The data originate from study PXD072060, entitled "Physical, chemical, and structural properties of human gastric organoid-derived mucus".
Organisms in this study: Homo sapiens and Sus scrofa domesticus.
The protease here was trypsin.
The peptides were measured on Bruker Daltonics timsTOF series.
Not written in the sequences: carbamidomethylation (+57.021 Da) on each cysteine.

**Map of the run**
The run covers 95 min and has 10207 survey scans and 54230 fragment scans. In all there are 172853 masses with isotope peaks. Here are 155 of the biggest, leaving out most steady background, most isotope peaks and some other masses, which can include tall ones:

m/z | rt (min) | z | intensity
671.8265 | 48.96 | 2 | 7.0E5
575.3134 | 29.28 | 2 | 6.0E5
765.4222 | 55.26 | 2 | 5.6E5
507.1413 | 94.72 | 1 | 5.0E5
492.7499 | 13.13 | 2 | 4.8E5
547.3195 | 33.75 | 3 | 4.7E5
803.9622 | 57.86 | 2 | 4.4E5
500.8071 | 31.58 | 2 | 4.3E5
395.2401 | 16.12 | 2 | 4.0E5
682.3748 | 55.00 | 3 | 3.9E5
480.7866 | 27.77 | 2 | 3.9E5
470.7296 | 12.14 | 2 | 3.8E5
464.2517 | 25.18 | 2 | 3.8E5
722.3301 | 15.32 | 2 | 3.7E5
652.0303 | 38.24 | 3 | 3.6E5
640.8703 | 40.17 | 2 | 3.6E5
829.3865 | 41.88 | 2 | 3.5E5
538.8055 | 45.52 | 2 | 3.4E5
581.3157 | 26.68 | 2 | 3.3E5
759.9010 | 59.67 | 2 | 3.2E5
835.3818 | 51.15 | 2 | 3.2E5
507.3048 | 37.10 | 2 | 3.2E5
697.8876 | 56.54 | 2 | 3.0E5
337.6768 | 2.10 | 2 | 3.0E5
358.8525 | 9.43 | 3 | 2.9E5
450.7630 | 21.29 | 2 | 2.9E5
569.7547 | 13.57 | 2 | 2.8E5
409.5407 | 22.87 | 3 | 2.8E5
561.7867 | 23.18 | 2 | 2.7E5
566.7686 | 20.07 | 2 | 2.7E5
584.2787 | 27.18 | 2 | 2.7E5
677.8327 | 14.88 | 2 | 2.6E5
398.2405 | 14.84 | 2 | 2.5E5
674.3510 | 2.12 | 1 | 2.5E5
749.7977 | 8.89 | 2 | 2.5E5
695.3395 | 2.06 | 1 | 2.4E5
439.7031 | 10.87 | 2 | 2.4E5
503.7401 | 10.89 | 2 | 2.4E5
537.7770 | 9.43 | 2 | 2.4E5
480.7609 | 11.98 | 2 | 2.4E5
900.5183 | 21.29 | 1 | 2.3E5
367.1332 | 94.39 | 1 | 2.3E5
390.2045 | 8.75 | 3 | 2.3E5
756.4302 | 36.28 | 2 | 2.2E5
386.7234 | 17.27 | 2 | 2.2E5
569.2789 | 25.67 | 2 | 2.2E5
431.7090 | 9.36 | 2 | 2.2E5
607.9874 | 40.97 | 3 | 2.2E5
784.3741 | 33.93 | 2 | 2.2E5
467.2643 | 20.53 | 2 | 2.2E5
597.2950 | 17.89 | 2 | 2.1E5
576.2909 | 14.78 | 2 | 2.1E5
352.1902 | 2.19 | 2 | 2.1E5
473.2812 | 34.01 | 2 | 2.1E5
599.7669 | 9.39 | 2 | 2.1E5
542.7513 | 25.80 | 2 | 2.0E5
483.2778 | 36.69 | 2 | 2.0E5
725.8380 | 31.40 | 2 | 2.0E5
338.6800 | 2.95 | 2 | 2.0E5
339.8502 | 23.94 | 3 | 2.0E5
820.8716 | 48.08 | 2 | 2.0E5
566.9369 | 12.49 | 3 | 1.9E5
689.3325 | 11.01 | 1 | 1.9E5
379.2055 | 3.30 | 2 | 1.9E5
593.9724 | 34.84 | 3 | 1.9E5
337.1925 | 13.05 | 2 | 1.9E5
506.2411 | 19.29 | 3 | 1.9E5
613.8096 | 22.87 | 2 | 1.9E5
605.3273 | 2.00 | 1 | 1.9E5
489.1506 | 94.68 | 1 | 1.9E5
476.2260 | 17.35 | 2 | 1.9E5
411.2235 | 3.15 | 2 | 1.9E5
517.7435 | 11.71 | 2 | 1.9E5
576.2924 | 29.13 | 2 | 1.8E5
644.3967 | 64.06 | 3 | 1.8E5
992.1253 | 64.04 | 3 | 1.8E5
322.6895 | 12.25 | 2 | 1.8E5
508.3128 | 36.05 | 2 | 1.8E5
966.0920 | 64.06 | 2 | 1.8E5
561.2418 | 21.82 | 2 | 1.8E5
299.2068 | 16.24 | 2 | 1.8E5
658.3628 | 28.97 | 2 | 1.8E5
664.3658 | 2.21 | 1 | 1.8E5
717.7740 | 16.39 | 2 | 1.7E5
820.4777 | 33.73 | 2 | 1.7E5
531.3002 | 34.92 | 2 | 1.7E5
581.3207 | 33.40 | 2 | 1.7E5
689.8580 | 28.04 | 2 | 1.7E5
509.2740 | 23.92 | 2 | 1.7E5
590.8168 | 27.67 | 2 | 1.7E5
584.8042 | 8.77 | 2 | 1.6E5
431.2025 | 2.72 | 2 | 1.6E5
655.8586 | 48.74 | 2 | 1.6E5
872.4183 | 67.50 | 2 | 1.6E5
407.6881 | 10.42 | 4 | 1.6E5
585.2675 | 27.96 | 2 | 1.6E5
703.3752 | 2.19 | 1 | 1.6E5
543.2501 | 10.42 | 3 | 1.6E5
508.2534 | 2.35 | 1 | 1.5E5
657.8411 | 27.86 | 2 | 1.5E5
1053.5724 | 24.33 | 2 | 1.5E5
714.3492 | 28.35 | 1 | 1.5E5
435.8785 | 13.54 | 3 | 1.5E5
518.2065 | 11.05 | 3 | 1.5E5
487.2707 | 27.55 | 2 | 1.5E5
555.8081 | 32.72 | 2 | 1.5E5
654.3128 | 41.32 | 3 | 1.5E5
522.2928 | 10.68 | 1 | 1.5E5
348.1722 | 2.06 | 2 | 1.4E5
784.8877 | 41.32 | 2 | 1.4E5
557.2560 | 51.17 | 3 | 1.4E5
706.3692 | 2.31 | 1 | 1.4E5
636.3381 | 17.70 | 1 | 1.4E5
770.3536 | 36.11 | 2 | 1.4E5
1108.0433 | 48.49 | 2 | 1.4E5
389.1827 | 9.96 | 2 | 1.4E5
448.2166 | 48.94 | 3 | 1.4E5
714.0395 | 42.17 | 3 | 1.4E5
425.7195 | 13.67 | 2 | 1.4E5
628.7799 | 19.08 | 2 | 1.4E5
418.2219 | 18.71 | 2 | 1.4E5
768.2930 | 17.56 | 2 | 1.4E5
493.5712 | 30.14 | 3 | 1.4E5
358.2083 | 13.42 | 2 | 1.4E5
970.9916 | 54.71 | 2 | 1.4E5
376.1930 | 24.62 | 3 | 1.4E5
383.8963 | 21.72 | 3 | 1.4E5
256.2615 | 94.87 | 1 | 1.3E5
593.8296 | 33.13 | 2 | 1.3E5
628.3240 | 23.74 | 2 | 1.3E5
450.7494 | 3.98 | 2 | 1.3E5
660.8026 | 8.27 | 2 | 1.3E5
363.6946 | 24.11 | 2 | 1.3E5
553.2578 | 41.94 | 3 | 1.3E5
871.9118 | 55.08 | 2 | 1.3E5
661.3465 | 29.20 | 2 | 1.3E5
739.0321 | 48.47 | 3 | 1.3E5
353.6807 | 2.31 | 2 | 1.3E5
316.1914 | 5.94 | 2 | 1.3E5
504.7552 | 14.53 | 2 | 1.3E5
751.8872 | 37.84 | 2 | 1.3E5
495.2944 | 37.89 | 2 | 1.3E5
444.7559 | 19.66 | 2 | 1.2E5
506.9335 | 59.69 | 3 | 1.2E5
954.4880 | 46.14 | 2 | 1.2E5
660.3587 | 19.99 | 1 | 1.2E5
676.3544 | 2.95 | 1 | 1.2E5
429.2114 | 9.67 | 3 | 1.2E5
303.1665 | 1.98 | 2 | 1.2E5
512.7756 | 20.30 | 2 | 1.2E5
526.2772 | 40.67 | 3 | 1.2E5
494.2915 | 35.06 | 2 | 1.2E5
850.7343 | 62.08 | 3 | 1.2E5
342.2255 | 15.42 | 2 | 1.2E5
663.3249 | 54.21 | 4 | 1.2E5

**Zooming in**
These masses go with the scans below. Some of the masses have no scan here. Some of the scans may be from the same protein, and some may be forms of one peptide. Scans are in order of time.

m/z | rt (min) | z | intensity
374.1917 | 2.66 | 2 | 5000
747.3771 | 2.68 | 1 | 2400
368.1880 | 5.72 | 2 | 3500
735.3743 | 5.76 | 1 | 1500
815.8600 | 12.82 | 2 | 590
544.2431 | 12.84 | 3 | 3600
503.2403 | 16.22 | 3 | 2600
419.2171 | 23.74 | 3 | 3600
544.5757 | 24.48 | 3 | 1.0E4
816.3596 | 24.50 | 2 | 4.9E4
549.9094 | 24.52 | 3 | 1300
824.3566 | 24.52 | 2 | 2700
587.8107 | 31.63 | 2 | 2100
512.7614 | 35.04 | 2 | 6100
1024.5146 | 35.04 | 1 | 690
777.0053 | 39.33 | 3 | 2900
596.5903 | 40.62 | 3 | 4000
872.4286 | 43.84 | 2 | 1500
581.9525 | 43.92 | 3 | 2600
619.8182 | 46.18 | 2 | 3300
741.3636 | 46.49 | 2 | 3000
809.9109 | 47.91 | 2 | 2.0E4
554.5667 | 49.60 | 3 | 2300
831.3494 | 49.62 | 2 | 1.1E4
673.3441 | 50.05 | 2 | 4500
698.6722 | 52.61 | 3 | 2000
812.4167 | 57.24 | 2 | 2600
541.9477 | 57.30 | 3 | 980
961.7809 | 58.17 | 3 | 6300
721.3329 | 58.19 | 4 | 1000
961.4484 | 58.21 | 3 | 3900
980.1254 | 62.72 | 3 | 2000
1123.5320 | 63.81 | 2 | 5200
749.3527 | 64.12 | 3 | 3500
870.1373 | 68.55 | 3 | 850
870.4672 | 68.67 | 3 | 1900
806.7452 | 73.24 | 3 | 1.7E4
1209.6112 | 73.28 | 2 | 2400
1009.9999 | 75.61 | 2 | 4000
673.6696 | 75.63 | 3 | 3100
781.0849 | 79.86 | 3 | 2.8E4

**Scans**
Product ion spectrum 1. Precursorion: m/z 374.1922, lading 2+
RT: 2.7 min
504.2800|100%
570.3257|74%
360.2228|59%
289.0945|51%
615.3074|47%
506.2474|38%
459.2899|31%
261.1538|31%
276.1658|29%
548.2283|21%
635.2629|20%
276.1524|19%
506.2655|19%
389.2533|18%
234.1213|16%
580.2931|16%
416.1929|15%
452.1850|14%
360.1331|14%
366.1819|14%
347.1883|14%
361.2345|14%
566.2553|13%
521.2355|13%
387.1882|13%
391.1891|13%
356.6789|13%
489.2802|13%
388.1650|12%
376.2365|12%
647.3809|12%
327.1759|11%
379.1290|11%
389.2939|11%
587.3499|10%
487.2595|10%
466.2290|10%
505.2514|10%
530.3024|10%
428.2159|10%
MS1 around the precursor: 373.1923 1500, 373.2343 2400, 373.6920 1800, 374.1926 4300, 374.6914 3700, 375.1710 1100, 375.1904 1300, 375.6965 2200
Sequence: CQVVGGK
Est. probability: 0.90
Fragment ions:
261.1538 → y3
360.2228 → y4
459.2899 → y5
587.3499 → y6
289.0945 → b2
388.1650 → b3
570.3257 → y6-NH3

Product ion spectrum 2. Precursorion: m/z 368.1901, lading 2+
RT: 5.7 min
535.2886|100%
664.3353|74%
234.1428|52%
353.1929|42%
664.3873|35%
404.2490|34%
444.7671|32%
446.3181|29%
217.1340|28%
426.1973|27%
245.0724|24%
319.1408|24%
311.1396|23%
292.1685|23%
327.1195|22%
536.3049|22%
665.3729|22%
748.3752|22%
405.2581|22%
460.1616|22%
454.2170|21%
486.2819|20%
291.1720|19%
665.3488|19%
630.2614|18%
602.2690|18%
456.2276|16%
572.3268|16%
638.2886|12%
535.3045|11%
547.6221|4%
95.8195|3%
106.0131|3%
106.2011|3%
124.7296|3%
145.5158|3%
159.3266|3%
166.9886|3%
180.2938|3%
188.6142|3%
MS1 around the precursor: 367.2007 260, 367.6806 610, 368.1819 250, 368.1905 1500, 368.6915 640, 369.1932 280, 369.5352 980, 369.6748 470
Sequence: AEMIGSK
Est. probability: 0.98
Fragment ions:
234.1428 → y2
291.1720 → y3
404.2490 → y4
535.2886 → y5
664.3353 → y6

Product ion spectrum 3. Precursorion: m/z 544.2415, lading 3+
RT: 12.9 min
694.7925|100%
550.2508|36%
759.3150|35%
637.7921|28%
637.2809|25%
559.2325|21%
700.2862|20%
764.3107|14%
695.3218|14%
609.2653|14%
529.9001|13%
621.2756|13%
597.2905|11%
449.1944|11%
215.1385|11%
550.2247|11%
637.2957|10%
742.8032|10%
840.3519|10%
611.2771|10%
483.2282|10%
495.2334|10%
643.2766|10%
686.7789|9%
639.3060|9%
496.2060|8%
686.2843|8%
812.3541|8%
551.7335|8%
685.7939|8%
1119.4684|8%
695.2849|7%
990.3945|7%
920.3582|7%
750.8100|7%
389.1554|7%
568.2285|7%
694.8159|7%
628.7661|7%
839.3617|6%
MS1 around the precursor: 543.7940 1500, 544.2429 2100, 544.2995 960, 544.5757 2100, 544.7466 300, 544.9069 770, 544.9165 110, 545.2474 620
Sequence: LEDGVQACHATGCGR
Est. probability: 0.99
Fragment ions:
449.1944 → y4
550.2508 → y5
621.2756 → y6
559.2325 → y10++
637.2809 → y12++
694.7925 → y13++
759.3150 → y14++
700.2862 → b13++
550.2247 → y10-H2O++
628.7661 → y12-NH3++
685.7939 → y13-H2O++
686.2843 → y13-NH3++
750.8100 → y14-NH3++
611.2771 → b12-H2O++
215.1385 → a2

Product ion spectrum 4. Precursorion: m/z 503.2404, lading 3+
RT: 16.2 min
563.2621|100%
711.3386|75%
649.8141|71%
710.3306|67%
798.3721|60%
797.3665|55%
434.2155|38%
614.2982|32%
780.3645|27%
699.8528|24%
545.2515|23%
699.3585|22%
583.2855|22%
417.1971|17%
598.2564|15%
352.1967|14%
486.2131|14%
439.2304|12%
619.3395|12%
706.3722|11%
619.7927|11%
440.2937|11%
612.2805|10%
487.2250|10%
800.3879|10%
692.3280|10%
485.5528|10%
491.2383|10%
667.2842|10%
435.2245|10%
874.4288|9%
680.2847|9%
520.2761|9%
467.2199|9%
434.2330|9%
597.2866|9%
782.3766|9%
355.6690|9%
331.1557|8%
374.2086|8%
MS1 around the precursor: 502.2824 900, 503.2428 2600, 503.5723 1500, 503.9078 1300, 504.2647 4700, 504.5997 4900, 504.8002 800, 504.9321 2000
Sequence: ITHSSGQSFEQMR
Est. probability: 0.99
Fragment ions:
434.2155 → y3
563.2621 → y4
710.3306 → y5
355.6690 → y5++
797.3665 → y6
352.1967 → b3
439.2304 → b4
583.2855 → b6
711.3386 → b7
798.3721 → b8
667.2842 → b12++
417.1971 → y3-NH3
545.2515 → y4-H2O
692.3280 → y5-H2O
780.3645 → b8-H2O

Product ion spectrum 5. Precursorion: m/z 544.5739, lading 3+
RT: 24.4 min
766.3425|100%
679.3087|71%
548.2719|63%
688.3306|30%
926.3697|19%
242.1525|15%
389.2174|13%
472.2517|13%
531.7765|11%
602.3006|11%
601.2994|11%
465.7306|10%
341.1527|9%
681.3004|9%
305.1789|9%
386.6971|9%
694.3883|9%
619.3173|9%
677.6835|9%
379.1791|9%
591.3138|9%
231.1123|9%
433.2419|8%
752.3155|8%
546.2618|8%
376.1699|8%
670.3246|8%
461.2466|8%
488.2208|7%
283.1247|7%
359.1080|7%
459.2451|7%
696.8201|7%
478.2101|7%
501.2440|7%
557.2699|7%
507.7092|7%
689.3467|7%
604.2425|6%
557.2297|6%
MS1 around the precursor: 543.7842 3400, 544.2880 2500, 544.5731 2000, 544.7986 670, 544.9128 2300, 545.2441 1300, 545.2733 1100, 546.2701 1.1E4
Sequence: IQFTESCSMDQSAK
Est. probability: 0.99
Fragment ions:
305.1789 → y3
433.2419 → y4
548.2719 → y5
679.3087 → y6
766.3425 → y7
926.3697 → y8
242.1525 → b2
389.2174 → b3
619.3173 → b5
472.2517 → b4-H2O
601.2994 → b5-H2O
688.3306 → b6-H2O
591.3138 → a5

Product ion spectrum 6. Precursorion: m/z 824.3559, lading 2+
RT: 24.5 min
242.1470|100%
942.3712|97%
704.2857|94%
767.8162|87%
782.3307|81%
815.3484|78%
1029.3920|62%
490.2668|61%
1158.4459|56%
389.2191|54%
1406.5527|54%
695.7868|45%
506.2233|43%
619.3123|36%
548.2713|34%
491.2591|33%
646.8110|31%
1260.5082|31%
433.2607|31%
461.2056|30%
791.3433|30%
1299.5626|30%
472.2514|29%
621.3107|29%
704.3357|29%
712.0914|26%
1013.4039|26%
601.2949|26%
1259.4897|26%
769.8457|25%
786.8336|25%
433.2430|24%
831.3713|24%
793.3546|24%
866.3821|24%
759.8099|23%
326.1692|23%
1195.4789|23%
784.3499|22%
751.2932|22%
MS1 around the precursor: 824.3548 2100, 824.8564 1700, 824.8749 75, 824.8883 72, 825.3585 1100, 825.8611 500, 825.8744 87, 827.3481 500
Compared with scan 5, the neutral mass is about 16.00 Da heavier. Shared peaks include that scan's b2, b3, b5, y4 and y5. Moved by the same mass: that scan's y7 to 782.3307, y8 to 942.3712.
Sequence: IQFTESCSM[Oxidation]DQSAK
Est. probability: 0.99
Fragment ions:
433.2430 → y4
548.2713 → y5
782.3307 → y7
942.3712 → y8
1029.3920 → y9
1158.4459 → y10
1259.4897 → y11
1406.5527 → y12
767.8162 → y13++
242.1470 → b2
389.2191 → b3
490.2668 → b4
619.3123 → b5
866.3821 → b7
472.2514 → b4-H2O
601.2949 → b5-H2O
815.3484 → precursor-H2O++
506.2233 → QFTE internal

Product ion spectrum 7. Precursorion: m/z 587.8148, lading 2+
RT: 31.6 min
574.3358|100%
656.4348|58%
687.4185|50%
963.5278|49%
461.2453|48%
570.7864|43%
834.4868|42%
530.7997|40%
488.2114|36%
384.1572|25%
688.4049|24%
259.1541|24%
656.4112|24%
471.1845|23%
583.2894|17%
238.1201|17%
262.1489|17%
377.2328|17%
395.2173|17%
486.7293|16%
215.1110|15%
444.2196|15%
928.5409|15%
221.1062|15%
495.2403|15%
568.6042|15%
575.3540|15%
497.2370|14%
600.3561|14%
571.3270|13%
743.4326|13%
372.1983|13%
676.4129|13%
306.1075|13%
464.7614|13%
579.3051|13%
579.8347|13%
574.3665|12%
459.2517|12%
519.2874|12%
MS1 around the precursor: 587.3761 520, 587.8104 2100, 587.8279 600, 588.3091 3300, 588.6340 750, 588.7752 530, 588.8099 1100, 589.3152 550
Sequence: NPEFILGGATR
Est. probability: 0.99
Fragment ions:
461.2453 → y5
574.3358 → y6
687.4185 → y7
834.4868 → y8
963.5278 → y9
530.7997 → y10++
488.2114 → b4
444.2196 → y5-NH3
471.1845 → b4-NH3
583.2894 → b5-H2O
579.3051 → precursor-NH3++

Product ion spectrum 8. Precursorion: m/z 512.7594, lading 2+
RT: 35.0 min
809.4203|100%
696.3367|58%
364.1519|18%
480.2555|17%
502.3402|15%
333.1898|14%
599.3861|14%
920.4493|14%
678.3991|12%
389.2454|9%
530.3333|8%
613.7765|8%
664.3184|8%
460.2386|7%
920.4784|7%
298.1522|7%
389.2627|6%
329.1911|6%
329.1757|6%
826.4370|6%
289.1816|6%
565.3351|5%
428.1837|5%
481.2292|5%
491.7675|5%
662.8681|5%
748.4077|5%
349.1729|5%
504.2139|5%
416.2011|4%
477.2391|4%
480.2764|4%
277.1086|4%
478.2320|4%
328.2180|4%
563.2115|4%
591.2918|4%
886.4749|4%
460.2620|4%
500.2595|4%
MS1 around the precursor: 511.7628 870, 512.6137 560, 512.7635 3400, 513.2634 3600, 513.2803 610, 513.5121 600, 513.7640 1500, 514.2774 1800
Sequence: SQLSEFWK
Est. probability: 0.98
Fragment ions:
333.1898 → y2
480.2555 → y3
696.3367 → y5
809.4203 → y6
329.1757 → b3
591.2918 → y4-H2O
920.4493 → y7-NH3
460.2386 → y7-H2O++

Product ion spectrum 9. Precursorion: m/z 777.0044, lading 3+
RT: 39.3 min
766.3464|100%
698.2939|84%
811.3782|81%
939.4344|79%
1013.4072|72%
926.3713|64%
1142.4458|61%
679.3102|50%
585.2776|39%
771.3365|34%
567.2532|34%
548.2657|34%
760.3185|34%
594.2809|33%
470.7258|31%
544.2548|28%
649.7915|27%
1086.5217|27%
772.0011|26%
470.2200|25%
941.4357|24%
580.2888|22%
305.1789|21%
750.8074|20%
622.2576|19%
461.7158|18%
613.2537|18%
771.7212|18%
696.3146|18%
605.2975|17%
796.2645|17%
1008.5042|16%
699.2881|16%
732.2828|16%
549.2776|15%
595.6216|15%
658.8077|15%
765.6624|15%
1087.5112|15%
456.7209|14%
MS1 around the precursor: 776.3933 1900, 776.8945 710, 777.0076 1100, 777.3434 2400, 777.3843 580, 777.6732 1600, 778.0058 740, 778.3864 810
Against scan 5, this peptide measures about 697.29 Da heavier. Recurring here: that scan's y3, y5, y6, y7 and y8. Moved by the same mass: scan 5's b2 to 939.4344 (b8 here), b3 to 1086.5217 (b9 here).
Sequence: SHNLDMIQFTESCSMDQSAK
Est. probability: 0.99
Fragment ions:
305.1789 → y3
548.2657 → y5
679.3102 → y6
766.3464 → y7
926.3713 → y8
1013.4072 → y9
1142.4458 → y10
622.2576 → y11++
567.2532 → b5
698.2939 → b6
811.3782 → b7
939.4344 → b8
470.2200 → b8++
1086.5217 → b9
594.2809 → b10++
658.8077 → b11++
613.2537 → y11-H2O++
750.8074 → y13-H2O++
461.7158 → b8-NH3++
585.2776 → b10-H2O++
649.7915 → b11-H2O++
771.3365 → precursor-NH3+++

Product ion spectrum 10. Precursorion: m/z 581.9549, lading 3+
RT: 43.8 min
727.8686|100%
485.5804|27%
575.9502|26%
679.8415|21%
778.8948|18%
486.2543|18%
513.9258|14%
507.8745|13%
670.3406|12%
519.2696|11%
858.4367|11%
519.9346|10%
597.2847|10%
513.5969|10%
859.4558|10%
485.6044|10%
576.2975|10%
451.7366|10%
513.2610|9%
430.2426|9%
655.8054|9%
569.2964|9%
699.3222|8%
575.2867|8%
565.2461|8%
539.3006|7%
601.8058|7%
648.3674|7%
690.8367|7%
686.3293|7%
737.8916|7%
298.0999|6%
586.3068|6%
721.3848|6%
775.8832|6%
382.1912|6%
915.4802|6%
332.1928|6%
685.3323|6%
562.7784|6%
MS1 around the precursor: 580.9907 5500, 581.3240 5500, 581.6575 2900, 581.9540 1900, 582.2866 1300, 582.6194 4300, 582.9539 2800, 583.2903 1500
Sequence: GMTPGEAEIHFLENAK
Est. probability: 0.90
Fragment ions:
332.1928 → y3
721.3848 → y6
858.4367 → y7
586.3068 → y10++
727.8686 → y13++
485.5804 → y13+++
670.3406 → y12-H2O++
575.9502 → precursor-H2O+++
597.2847 → PGEAEI internal

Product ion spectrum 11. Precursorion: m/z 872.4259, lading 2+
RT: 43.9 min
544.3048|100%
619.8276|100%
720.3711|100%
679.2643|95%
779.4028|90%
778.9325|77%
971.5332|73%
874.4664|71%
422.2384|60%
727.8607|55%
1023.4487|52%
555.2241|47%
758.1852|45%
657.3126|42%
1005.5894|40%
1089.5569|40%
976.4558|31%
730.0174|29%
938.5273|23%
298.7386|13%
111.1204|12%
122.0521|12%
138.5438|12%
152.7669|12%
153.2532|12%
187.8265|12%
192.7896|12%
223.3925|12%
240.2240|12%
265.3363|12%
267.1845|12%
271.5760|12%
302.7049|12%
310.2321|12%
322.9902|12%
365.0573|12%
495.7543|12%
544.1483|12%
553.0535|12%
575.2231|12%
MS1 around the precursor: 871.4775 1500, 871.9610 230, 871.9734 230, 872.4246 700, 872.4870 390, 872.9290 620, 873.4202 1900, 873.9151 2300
Sequence: GMTPGEAEIHFLENAK
Est. probability: 0.60
Alternatives: other (prob. 0.40)
Fragment ions:
971.5332 → y8
727.8607 → y13++
1023.4487 → b10
555.2241 → b6-H2O

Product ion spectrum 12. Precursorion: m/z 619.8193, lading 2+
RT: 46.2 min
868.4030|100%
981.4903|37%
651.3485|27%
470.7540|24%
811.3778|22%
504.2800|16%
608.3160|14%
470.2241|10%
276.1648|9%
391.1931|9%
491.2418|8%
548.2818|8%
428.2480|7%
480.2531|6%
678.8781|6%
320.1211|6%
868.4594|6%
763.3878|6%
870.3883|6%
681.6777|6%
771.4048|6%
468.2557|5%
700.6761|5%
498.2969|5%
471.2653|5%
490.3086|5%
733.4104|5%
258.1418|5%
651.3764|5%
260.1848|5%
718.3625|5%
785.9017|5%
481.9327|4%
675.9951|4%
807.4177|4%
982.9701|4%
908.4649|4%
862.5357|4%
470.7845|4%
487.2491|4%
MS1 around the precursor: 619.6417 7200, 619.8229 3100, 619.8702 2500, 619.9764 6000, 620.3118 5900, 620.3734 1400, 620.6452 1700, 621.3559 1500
Sequence: GSLLGCFIDTR
Est. probability: 0.99
Fragment ions:
276.1648 → y2
391.1931 → y3
504.2800 → y4
651.3485 → y5
811.3778 → y6
868.4030 → y7
981.4903 → y8
491.2418 → y8++
258.1418 → b3
428.2480 → b5
487.2491 → y4-NH3

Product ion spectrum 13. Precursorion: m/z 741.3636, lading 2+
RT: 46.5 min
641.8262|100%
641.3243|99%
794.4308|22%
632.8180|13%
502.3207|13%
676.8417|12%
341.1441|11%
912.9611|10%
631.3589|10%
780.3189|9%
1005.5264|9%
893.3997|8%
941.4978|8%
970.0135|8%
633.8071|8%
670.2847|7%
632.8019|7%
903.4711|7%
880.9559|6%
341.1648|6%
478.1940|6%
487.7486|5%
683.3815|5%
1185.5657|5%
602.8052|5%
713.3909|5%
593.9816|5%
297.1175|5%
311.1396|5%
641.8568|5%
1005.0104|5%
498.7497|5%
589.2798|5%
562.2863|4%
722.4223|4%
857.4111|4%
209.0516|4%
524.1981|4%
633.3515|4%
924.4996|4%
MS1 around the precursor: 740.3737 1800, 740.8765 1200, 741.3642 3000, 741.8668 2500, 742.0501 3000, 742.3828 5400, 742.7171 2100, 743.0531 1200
Sequence: EAPENFYEILEK
Est. probability: 0.99
Fragment ions:
502.3207 → y4
631.3589 → y5
794.4308 → y6
941.4978 → y7
641.3243 → y10++
676.8417 → y11++
632.8019 → y10-NH3++
524.1981 → b5-NH3
670.2847 → b6-H2O
341.1441 → PEN internal
780.3189 → PENFYE internal
641.8262 → y10++ isotope

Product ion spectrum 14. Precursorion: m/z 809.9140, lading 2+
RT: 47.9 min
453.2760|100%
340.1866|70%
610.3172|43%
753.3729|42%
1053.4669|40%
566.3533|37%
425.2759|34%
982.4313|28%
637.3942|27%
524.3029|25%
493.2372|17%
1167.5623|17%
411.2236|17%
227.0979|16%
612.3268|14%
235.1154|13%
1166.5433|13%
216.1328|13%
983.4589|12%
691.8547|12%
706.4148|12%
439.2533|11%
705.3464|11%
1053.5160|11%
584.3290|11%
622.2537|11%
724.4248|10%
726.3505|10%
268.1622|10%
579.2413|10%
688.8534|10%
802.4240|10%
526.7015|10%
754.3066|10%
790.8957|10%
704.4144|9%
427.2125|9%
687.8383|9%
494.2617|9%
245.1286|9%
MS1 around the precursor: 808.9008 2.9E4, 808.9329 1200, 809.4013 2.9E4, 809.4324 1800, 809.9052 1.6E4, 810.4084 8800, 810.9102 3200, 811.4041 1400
Sequence: IPELLASGMVDNMTK
Est. probability: 0.99
Fragment ions:
493.2372 → y4
982.4313 → y9
1053.4669 → y10
1166.5433 → y11
753.3729 → y14++
340.1866 → b3
453.2760 → b4
566.3533 → b5
637.3942 → b6
724.4248 → b7
706.4148 → b7-H2O
425.2759 → a4

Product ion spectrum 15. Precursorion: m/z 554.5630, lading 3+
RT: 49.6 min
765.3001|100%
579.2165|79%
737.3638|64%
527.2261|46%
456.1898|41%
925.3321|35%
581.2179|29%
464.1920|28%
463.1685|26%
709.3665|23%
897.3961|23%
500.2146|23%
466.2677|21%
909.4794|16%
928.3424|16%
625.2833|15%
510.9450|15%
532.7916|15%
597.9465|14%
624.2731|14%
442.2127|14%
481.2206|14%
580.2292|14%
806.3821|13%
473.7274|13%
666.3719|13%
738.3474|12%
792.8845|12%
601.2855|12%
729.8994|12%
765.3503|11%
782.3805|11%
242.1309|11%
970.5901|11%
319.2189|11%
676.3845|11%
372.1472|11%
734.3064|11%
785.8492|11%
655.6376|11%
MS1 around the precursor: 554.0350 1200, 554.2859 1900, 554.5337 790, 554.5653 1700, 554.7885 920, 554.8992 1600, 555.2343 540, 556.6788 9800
Sequence: APGWDPLCWDECR
Est. probability: 0.90
Fragment ions:
464.1920 → y3
579.2165 → y4
765.3001 → y5
925.3321 → y6
463.1685 → y6++
527.2261 → b5
624.2731 → b6
737.3638 → b7
897.3961 → b8
709.3665 → a7
456.1898 → PGWD internal

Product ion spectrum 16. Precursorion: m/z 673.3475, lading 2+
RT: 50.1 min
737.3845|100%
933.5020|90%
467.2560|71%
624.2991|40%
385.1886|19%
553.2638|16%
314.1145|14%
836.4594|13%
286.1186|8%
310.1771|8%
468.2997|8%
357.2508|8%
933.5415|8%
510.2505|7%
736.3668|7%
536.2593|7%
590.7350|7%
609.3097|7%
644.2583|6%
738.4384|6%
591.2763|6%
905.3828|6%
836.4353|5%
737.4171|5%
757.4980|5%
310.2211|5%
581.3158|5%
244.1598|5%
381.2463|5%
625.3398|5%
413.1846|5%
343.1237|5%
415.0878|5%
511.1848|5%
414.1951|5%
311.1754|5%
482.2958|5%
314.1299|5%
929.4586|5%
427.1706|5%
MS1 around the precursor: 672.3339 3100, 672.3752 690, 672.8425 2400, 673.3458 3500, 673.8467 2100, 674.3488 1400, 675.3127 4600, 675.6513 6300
Sequence: EVKDLHAENYK
Est. probability: 0.85
Alternatives: other (prob. 0.15)
Fragment ions:
310.1771 → y2
553.2638 → y4
624.2991 → y5
510.2505 → b9-NH3++
591.2763 → b10-H2O++

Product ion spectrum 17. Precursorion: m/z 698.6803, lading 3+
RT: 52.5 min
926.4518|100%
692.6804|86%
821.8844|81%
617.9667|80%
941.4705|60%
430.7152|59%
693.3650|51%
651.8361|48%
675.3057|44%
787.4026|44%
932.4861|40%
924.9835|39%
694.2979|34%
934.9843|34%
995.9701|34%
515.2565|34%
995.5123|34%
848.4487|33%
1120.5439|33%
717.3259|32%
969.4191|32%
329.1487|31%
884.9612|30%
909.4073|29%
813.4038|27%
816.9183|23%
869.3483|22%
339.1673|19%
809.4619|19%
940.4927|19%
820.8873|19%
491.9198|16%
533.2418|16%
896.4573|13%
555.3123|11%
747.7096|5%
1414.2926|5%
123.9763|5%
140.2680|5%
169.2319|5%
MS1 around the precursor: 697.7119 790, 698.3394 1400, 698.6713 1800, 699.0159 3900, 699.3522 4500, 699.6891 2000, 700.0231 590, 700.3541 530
Sequence: no peptide assigned

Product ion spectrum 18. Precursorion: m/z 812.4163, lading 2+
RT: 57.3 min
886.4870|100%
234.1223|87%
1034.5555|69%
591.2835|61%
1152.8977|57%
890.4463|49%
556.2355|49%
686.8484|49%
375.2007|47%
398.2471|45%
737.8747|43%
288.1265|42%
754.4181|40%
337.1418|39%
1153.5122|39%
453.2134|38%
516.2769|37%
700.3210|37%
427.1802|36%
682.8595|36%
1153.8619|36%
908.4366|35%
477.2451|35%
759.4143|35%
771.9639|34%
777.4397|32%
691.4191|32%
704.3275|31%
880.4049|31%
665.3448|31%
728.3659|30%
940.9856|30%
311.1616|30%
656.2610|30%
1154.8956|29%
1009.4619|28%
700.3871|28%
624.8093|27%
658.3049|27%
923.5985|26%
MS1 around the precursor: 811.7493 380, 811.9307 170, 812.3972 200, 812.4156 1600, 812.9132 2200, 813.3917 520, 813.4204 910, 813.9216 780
Sequence: NFLDTFWTNPQIK
Est. probability: 0.90
Fragment ions:
700.3871 → y6
886.4870 → y7
375.2007 → b3
591.2835 → b5
234.1223 → a2

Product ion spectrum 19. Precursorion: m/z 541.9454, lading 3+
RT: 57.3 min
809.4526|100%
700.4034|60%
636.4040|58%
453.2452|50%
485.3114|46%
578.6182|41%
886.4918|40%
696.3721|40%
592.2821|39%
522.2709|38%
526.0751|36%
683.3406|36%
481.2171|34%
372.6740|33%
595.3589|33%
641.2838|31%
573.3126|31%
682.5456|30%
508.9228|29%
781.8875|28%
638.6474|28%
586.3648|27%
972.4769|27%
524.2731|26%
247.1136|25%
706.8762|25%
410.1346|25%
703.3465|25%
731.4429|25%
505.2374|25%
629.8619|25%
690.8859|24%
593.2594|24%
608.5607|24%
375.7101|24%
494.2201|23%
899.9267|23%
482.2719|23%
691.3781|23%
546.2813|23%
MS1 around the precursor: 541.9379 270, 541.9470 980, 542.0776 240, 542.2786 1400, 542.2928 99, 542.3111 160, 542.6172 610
Sequence: NFLDTFWTNPQIK
Est. probability: 0.90
Fragment ions:
485.3114 → y4
700.4034 → y6
886.4918 → y7

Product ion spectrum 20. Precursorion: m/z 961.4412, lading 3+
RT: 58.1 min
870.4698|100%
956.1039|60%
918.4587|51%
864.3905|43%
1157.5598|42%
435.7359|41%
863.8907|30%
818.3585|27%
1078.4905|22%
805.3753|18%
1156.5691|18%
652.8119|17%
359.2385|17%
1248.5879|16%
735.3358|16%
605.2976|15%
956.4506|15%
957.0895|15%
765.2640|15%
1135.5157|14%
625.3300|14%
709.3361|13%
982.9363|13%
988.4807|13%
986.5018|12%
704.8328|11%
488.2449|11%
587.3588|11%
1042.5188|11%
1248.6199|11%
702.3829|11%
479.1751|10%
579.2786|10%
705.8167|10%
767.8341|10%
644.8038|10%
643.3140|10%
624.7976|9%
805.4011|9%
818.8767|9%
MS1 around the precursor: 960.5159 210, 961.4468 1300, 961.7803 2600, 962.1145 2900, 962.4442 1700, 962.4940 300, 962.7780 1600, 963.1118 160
Sequence: VPSSYAEALCGLCGNFNGDPADDLALR
Est. probability: 0.98
Fragment ions:
359.2385 → y3
587.3588 → y5
702.3829 → y6
870.4698 → y8
435.7359 → y8++
1042.5188 → y10
1156.5691 → y11
709.3361 → y13++
982.9363 → y18++
605.2976 → b6
805.3753 → b8
918.4587 → b9
1078.4905 → b10
1135.5157 → b11
1248.5879 → b12
643.3140 → y12-H2O++
479.1751 → CGNF internal

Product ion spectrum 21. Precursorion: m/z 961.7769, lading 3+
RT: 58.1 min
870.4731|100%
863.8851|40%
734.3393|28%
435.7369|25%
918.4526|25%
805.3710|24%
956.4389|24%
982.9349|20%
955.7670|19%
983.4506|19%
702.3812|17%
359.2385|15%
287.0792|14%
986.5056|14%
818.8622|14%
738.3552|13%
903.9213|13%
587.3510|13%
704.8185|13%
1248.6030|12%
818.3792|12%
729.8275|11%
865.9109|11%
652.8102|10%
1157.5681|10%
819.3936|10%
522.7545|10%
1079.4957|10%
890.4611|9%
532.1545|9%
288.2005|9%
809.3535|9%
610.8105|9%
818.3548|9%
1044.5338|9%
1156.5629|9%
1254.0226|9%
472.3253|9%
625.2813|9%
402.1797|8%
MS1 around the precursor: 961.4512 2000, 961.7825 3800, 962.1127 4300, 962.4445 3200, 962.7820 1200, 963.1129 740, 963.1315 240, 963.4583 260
Sequence: VPSSYAEALCGLCGNFNGDPADDLALR via the M+1 peak
Est. probability: 0.75
Alternatives: VPSSYAEALCGLCGN[Deamidated]FNGDPADDLALR (prob. 0.05); other (prob. 0.20)
The extra dalton could be deamidation or an isotope peak.
Fragment ions (first sequence):
288.2005 → y2
359.2385 → y3
472.3253 → y4
587.3510 → y5
702.3812 → y6
870.4731 → y8
435.7369 → y8++
1156.5629 → y11
982.9349 → y18++
734.3393 → b7
805.3710 → b8
918.4526 → b9
1248.6030 → b12
809.3535 → y15-NH3++
865.9109 → y16-NH3++
890.4611 → a9
955.7670 → precursor-NH3+++
402.1797 → ALCG internal
1157.5681 → y11 isotope

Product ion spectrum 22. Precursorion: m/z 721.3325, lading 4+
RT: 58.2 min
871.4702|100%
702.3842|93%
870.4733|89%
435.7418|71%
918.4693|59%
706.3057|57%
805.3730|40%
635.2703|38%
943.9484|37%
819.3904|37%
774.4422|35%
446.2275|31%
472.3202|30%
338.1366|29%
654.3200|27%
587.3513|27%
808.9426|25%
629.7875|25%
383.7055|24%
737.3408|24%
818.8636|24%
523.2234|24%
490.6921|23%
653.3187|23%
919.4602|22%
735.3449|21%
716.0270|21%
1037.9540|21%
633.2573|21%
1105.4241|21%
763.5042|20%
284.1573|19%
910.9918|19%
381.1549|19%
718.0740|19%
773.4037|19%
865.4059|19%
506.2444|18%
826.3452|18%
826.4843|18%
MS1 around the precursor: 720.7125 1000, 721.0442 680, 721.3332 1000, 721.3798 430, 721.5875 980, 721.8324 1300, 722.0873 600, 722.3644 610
Same neutral mass as scan 20, at another charge and at about the same time. Recurring here: scan 20's b8, b9, y5, y6, y8 and y8++.
Sequence: VPSSYAEALCGLCGNFNGDPADDLALR
Est. probability: 0.90
Fragment ions:
472.3202 → y4
587.3513 → y5
702.3842 → y6
773.4037 → y7
870.4733 → y8
435.7418 → y8++
284.1573 → b3
805.3730 → b8
918.4693 → b9
865.4059 → y16-H2O++
338.1366 → SSY internal
635.2703 → PSSYAE internal

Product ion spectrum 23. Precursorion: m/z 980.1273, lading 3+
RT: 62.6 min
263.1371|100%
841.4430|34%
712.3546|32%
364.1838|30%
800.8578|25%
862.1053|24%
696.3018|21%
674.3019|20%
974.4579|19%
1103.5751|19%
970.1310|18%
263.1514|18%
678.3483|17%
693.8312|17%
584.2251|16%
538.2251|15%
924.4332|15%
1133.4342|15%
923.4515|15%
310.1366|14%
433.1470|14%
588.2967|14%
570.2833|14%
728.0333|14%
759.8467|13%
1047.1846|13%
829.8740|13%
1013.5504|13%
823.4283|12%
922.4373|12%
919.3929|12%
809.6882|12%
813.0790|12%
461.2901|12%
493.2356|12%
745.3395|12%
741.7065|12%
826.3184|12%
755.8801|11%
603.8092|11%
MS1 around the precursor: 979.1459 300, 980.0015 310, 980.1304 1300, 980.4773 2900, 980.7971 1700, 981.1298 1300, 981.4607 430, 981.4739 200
Sequence: FDFQGTCNYVLATTGCPGVSTQGLTPF
Est. probability: 0.60
Alternatives: other (prob. 0.40)
Fragment ions:
263.1371 → y2
364.1838 → y3
1103.5751 → y11
538.2251 → b4
696.3018 → b6
1133.4342 → b9
974.4579 → precursor-NH3+++
433.1470 → GTCN internal
570.2833 → PGVSTQ internal

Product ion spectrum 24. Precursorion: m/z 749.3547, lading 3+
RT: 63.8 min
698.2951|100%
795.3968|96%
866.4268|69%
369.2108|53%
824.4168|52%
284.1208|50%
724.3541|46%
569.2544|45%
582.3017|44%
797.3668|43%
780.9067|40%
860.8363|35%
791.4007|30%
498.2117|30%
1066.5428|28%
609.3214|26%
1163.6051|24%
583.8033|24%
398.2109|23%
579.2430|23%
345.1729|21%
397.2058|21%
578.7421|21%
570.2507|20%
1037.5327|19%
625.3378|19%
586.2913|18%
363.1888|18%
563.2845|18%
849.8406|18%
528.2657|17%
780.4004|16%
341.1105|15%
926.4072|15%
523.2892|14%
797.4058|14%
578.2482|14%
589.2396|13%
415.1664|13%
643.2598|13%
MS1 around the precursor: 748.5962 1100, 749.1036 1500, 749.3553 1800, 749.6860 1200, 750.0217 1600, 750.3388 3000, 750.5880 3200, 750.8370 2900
Sequence: GGSAIEAMEDFTGGVAETFQTK
Est. probability: 0.60
Alternatives: other (prob. 0.40)
Fragment ions:
523.2892 → y4
824.4168 → y7
1037.5327 → y10
586.2913 → b7
Probable co-eluting peptide: SHCIAEVENDEM[Oxidation]PADLPSLAADFVESK [z=4] - y3 363.1888, b4 498.2117, b5 569.2544, y5 609.3214, b6 698.2951, y6 724.3541, b7 797.3668, y8 866.4268, b8 926.4072, y10 1066.5428

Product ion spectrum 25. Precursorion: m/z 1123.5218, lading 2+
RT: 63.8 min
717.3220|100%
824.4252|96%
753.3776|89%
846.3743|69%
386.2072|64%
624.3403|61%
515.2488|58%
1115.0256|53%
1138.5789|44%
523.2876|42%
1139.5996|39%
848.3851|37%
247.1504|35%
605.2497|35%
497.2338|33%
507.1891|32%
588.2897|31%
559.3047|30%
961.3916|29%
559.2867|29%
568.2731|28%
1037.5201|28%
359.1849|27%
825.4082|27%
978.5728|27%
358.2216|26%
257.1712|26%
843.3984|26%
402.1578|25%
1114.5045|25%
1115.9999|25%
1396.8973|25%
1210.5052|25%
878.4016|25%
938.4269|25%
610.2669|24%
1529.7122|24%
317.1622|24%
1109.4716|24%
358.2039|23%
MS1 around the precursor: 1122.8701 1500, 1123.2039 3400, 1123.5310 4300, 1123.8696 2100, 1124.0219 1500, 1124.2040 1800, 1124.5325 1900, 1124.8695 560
Sequence: GGSAIEAMEDFTGGVAETFQTK
Est. probability: 0.99
Fragment ions:
523.2876 → y4
624.3403 → y5
753.3776 → y6
824.4252 → y7
1037.5201 → y10
1138.5789 → y11
1529.7122 → y14
386.2072 → b5
515.2488 → b6
717.3220 → b8
846.3743 → b9
961.3916 → b10
358.2039 → y3-H2O
497.2338 → b6-H2O
568.2731 → b7-H2O
1114.5045 → precursor-H2O++
1115.0256 → precursor-NH3++

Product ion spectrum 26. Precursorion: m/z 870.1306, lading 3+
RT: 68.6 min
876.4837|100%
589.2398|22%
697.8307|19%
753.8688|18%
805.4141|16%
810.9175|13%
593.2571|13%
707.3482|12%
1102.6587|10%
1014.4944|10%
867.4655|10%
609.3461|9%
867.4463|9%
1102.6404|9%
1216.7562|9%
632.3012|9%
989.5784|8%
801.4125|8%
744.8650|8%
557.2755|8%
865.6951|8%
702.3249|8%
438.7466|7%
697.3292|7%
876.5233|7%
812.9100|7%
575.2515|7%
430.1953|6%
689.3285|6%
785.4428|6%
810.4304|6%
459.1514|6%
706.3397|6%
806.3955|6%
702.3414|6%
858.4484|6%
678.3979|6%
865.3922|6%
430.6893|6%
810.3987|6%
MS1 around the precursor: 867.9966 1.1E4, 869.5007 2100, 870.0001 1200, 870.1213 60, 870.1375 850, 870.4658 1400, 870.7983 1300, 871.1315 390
Sequence: ESVNYLVSQQNMLLIPTSFSPLK
Est. probability: 0.90
Fragment ions:
876.4837 → y8
438.7466 → y8++
989.5784 → y9
1102.6587 → y10
430.1953 → b4
593.2571 → b5
706.3397 → b6
805.4141 → b7
575.2515 → b5-H2O

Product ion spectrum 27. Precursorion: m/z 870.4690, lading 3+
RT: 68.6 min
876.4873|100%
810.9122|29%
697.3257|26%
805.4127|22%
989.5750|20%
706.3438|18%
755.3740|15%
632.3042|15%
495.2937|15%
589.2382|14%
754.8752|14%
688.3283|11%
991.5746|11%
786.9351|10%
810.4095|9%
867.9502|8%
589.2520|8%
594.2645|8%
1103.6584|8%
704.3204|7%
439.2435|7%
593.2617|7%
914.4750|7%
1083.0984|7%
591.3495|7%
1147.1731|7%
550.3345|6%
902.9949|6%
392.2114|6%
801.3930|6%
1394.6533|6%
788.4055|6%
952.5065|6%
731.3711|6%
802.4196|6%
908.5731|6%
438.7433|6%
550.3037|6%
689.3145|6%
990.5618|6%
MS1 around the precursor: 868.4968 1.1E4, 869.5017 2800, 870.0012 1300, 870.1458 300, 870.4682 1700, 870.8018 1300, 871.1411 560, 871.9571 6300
Sequence: ESVNYLVSQQNMLLIPTSFSPLK via the M+1 peak
Est. probability: 0.80
Alternatives: ESVNYLVSQQN[Deamidated]MLLIPTSFSPLK (prob. 0.05); other (prob. 0.15)
Fragment ions (first sequence):
591.3495 → y5
876.4873 → y8
438.7433 → y8++
989.5750 → y9
495.2937 → y9++
593.2617 → b5
706.3438 → b6
805.4127 → b7
688.3283 → b6-H2O
689.3145 → b6-NH3
439.2435 → y8++ isotope
594.2645 → b5 isotope

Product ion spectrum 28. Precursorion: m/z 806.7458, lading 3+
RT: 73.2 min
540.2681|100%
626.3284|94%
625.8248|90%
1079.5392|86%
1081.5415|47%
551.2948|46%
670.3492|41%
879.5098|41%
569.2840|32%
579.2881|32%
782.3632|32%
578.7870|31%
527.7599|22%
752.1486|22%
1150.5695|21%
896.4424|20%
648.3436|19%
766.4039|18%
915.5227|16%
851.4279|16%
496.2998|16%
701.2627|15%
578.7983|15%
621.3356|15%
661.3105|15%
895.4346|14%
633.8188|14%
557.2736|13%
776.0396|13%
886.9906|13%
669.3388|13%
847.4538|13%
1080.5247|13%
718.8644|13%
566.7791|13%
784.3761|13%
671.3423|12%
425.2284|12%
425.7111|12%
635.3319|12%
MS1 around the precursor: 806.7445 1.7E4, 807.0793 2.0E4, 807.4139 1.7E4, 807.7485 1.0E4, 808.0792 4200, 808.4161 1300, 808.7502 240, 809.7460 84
Sequence: APPWVPAMGFTLAPSLGCFVGSR
Est. probability: 0.90
Fragment ions:
782.3632 → y7
895.4346 → y8
1079.5392 → y10
540.2681 → y10++
1150.5695 → y11
551.2948 → b5
648.3436 → b6
566.7791 → y11-H2O++

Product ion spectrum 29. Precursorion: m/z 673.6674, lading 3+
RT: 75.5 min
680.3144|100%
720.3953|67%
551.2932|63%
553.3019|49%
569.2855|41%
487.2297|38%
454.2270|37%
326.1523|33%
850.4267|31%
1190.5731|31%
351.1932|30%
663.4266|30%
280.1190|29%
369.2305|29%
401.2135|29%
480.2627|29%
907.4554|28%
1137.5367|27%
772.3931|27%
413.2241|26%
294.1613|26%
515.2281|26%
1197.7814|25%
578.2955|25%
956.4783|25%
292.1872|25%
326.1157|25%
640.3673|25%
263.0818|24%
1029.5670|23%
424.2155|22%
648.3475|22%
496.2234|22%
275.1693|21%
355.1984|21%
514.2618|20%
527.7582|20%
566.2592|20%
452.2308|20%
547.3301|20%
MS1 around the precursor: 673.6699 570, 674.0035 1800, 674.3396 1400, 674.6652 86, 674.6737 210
Against scan 28, this peptide measures about 399.24 Da lighter. The peaks in common include scan 28's b5 and b6. Moved by the same mass: that scan's y10 to 680.3144 (y6 here).
Sequence: APPWVPAMGFTLAPSLGCF
Est. probability: 0.90
Fragment ions:
326.1157 → y2
496.2234 → y4
680.3144 → y6
452.2308 → b4
551.2932 → b5
648.3475 → b6
850.4267 → b8
907.4554 → b9
1137.5367 → b11-H2O
355.1984 → PSLG internal
480.2627 → PPWV internal
515.2281 → PSLGC internal

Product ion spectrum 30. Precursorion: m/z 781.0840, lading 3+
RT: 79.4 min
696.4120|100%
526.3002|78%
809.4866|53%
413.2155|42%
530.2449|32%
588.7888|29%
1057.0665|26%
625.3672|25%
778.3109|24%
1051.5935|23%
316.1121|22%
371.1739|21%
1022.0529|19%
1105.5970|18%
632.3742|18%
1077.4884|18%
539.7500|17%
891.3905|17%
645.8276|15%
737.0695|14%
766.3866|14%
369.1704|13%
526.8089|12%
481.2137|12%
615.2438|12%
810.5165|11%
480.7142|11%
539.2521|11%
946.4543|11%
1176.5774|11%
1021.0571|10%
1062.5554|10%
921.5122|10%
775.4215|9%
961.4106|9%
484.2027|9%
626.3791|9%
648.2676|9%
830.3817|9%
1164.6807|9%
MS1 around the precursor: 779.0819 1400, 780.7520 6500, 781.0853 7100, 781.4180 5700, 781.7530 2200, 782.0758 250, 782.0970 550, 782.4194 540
Sequence: unidentified

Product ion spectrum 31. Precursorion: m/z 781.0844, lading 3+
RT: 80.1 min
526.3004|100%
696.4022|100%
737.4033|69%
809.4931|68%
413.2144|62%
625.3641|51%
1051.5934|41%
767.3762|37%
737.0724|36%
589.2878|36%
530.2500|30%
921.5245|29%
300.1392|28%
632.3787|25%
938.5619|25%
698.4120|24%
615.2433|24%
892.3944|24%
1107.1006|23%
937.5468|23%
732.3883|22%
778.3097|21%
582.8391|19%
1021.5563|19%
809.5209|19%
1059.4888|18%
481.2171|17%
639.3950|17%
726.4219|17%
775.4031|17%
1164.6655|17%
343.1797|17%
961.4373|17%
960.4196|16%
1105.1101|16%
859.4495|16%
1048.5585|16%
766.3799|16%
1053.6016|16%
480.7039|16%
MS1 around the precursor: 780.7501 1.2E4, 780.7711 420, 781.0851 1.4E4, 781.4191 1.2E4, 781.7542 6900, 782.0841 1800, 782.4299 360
Sequence: MPAVPTLLLDLALCGASSAQ[Deamidated]RR
Est. probability: 0.30
Alternatives: other (prob. 0.70)
Fragment ions:
589.2878 → y11++
1021.5563 → y19++
737.4033 → y21+++
300.1392 → b3
1051.5934 → b10
1164.6655 → b11
1048.5585 → y20-NH3++
775.4031 → precursor-NH3+++

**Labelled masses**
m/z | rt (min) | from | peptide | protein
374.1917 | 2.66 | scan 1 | CQVVGGK | FCGBP
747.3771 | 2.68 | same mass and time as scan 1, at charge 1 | CQVVGGK | FCGBP
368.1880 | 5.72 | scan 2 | AEMIGSK | FCGBP
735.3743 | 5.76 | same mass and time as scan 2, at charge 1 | AEMIGSK | FCGBP
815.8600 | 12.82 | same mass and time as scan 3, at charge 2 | LEDGVQACHATGCGR | FCGBP
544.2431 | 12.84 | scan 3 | LEDGVQACHATGCGR | FCGBP
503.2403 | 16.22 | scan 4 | ITHSSGQSFEQMR | CAPN9
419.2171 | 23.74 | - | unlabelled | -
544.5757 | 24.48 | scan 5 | IQFTESCSMDQSAK | CTSE
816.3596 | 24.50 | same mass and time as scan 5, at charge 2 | IQFTESCSMDQSAK | CTSE
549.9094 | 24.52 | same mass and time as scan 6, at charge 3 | IQFTESCSM[Oxidation]DQSAK | CTSE
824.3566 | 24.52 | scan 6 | IQFTESCSM[Oxidation]DQSAK | CTSE
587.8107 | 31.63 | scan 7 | NPEFILGGATR | CAPN9
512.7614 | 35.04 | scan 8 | SQLSEFWK | CTSE
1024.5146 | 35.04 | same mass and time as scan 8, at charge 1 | SQLSEFWK | CTSE
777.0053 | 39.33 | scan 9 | SHNLDMIQFTESCSMDQSAK | CTSE
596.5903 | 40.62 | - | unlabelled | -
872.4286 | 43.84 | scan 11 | GMTPGEAEIHFLENAK (uncertain) | EPB41L1, if the peptide is right
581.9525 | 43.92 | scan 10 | GMTPGEAEIHFLENAK | EPB41L1
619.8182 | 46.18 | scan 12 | GSLLGCFIDTR | CAPN9
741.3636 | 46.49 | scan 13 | EAPENFYEILEK | CAPN9
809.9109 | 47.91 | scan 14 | IPELLASGMVDNMTK | SERPINB1
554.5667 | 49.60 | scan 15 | APGWDPLCWDECR | FCGBP
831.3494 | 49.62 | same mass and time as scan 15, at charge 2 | APGWDPLCWDECR | FCGBP
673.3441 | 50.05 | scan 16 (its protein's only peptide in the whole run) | EVKDLHAENYK | RNA-directed DNA polymerase (A0A4X1VCJ8) (rests on one peptide)
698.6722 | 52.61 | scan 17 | unlabelled | -
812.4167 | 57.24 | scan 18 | NFLDTFWTNPQIK | CAPN9
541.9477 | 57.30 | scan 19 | NFLDTFWTNPQIK | CAPN9
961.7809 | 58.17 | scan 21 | VPSSYAEALCGLCGNFNGDPADDLALR via the M+1 peak (uncertain) | FCGBP
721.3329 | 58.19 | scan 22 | VPSSYAEALCGLCGNFNGDPADDLALR | FCGBP
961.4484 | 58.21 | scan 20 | VPSSYAEALCGLCGNFNGDPADDLALR | FCGBP
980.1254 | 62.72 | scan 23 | FDFQGTCNYVLATTGCPGVSTQGLTPF (uncertain) | FCGBP, if the peptide is right
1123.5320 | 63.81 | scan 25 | GGSAIEAMEDFTGGVAETFQTK | CAPN9
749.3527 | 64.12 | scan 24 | GGSAIEAMEDFTGGVAETFQTK (uncertain) | CAPN9, if the peptide is right
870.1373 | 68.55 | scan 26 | ESVNYLVSQQNMLLIPTSFSPLK | NIPSNAP3A
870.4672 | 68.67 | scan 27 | ESVNYLVSQQNMLLIPTSFSPLK via the M+1 peak (modification uncertain) | NIPSNAP3A
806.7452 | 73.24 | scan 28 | APPWVPAMGFTLAPSLGCFVGSR | TSPO
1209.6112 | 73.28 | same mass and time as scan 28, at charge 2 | APPWVPAMGFTLAPSLGCFVGSR | TSPO
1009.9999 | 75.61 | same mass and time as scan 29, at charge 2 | APPWVPAMGFTLAPSLGCF | TSPO
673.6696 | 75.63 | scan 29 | APPWVPAMGFTLAPSLGCF | TSPO
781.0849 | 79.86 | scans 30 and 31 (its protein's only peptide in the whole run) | MPAVPTLLLDLALCGASSAQ[Deamidated]RR (only a guess) | FXYD6, if the peptide is right (rests on one peptide)

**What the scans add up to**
- Scans 1, 2, 3, 15, 20, 21 and 22: 5 peptides of IgGFc-binding protein (FCGBP, Q9Y6R7). These scans cover residues 96-102, 455-461, 991-1017, 1846-1858 and 4841-4855 of its 5405 residues. Scan 23 may belong here too.
- Scans 4, 7, 12, 13, 18, 19 and 25: 6 peptides of Calpain-9 (CAPN9, O14815). These scans cover residues 21-33, 76-86, 189-222, 227-237 and 369-381 of its 690 residues. Scan 24 may belong here too.
- Scans 5, 6, 8 and 9: 3 peptides of Cathepsin E (CTSE, P14091). These scans cover residues 40-67 of its 396 residues.
- Scans 28 and 29: 2 peptides of Translocator protein (TSPO, P30536). These scans cover residues 2-24 of its 169 residues.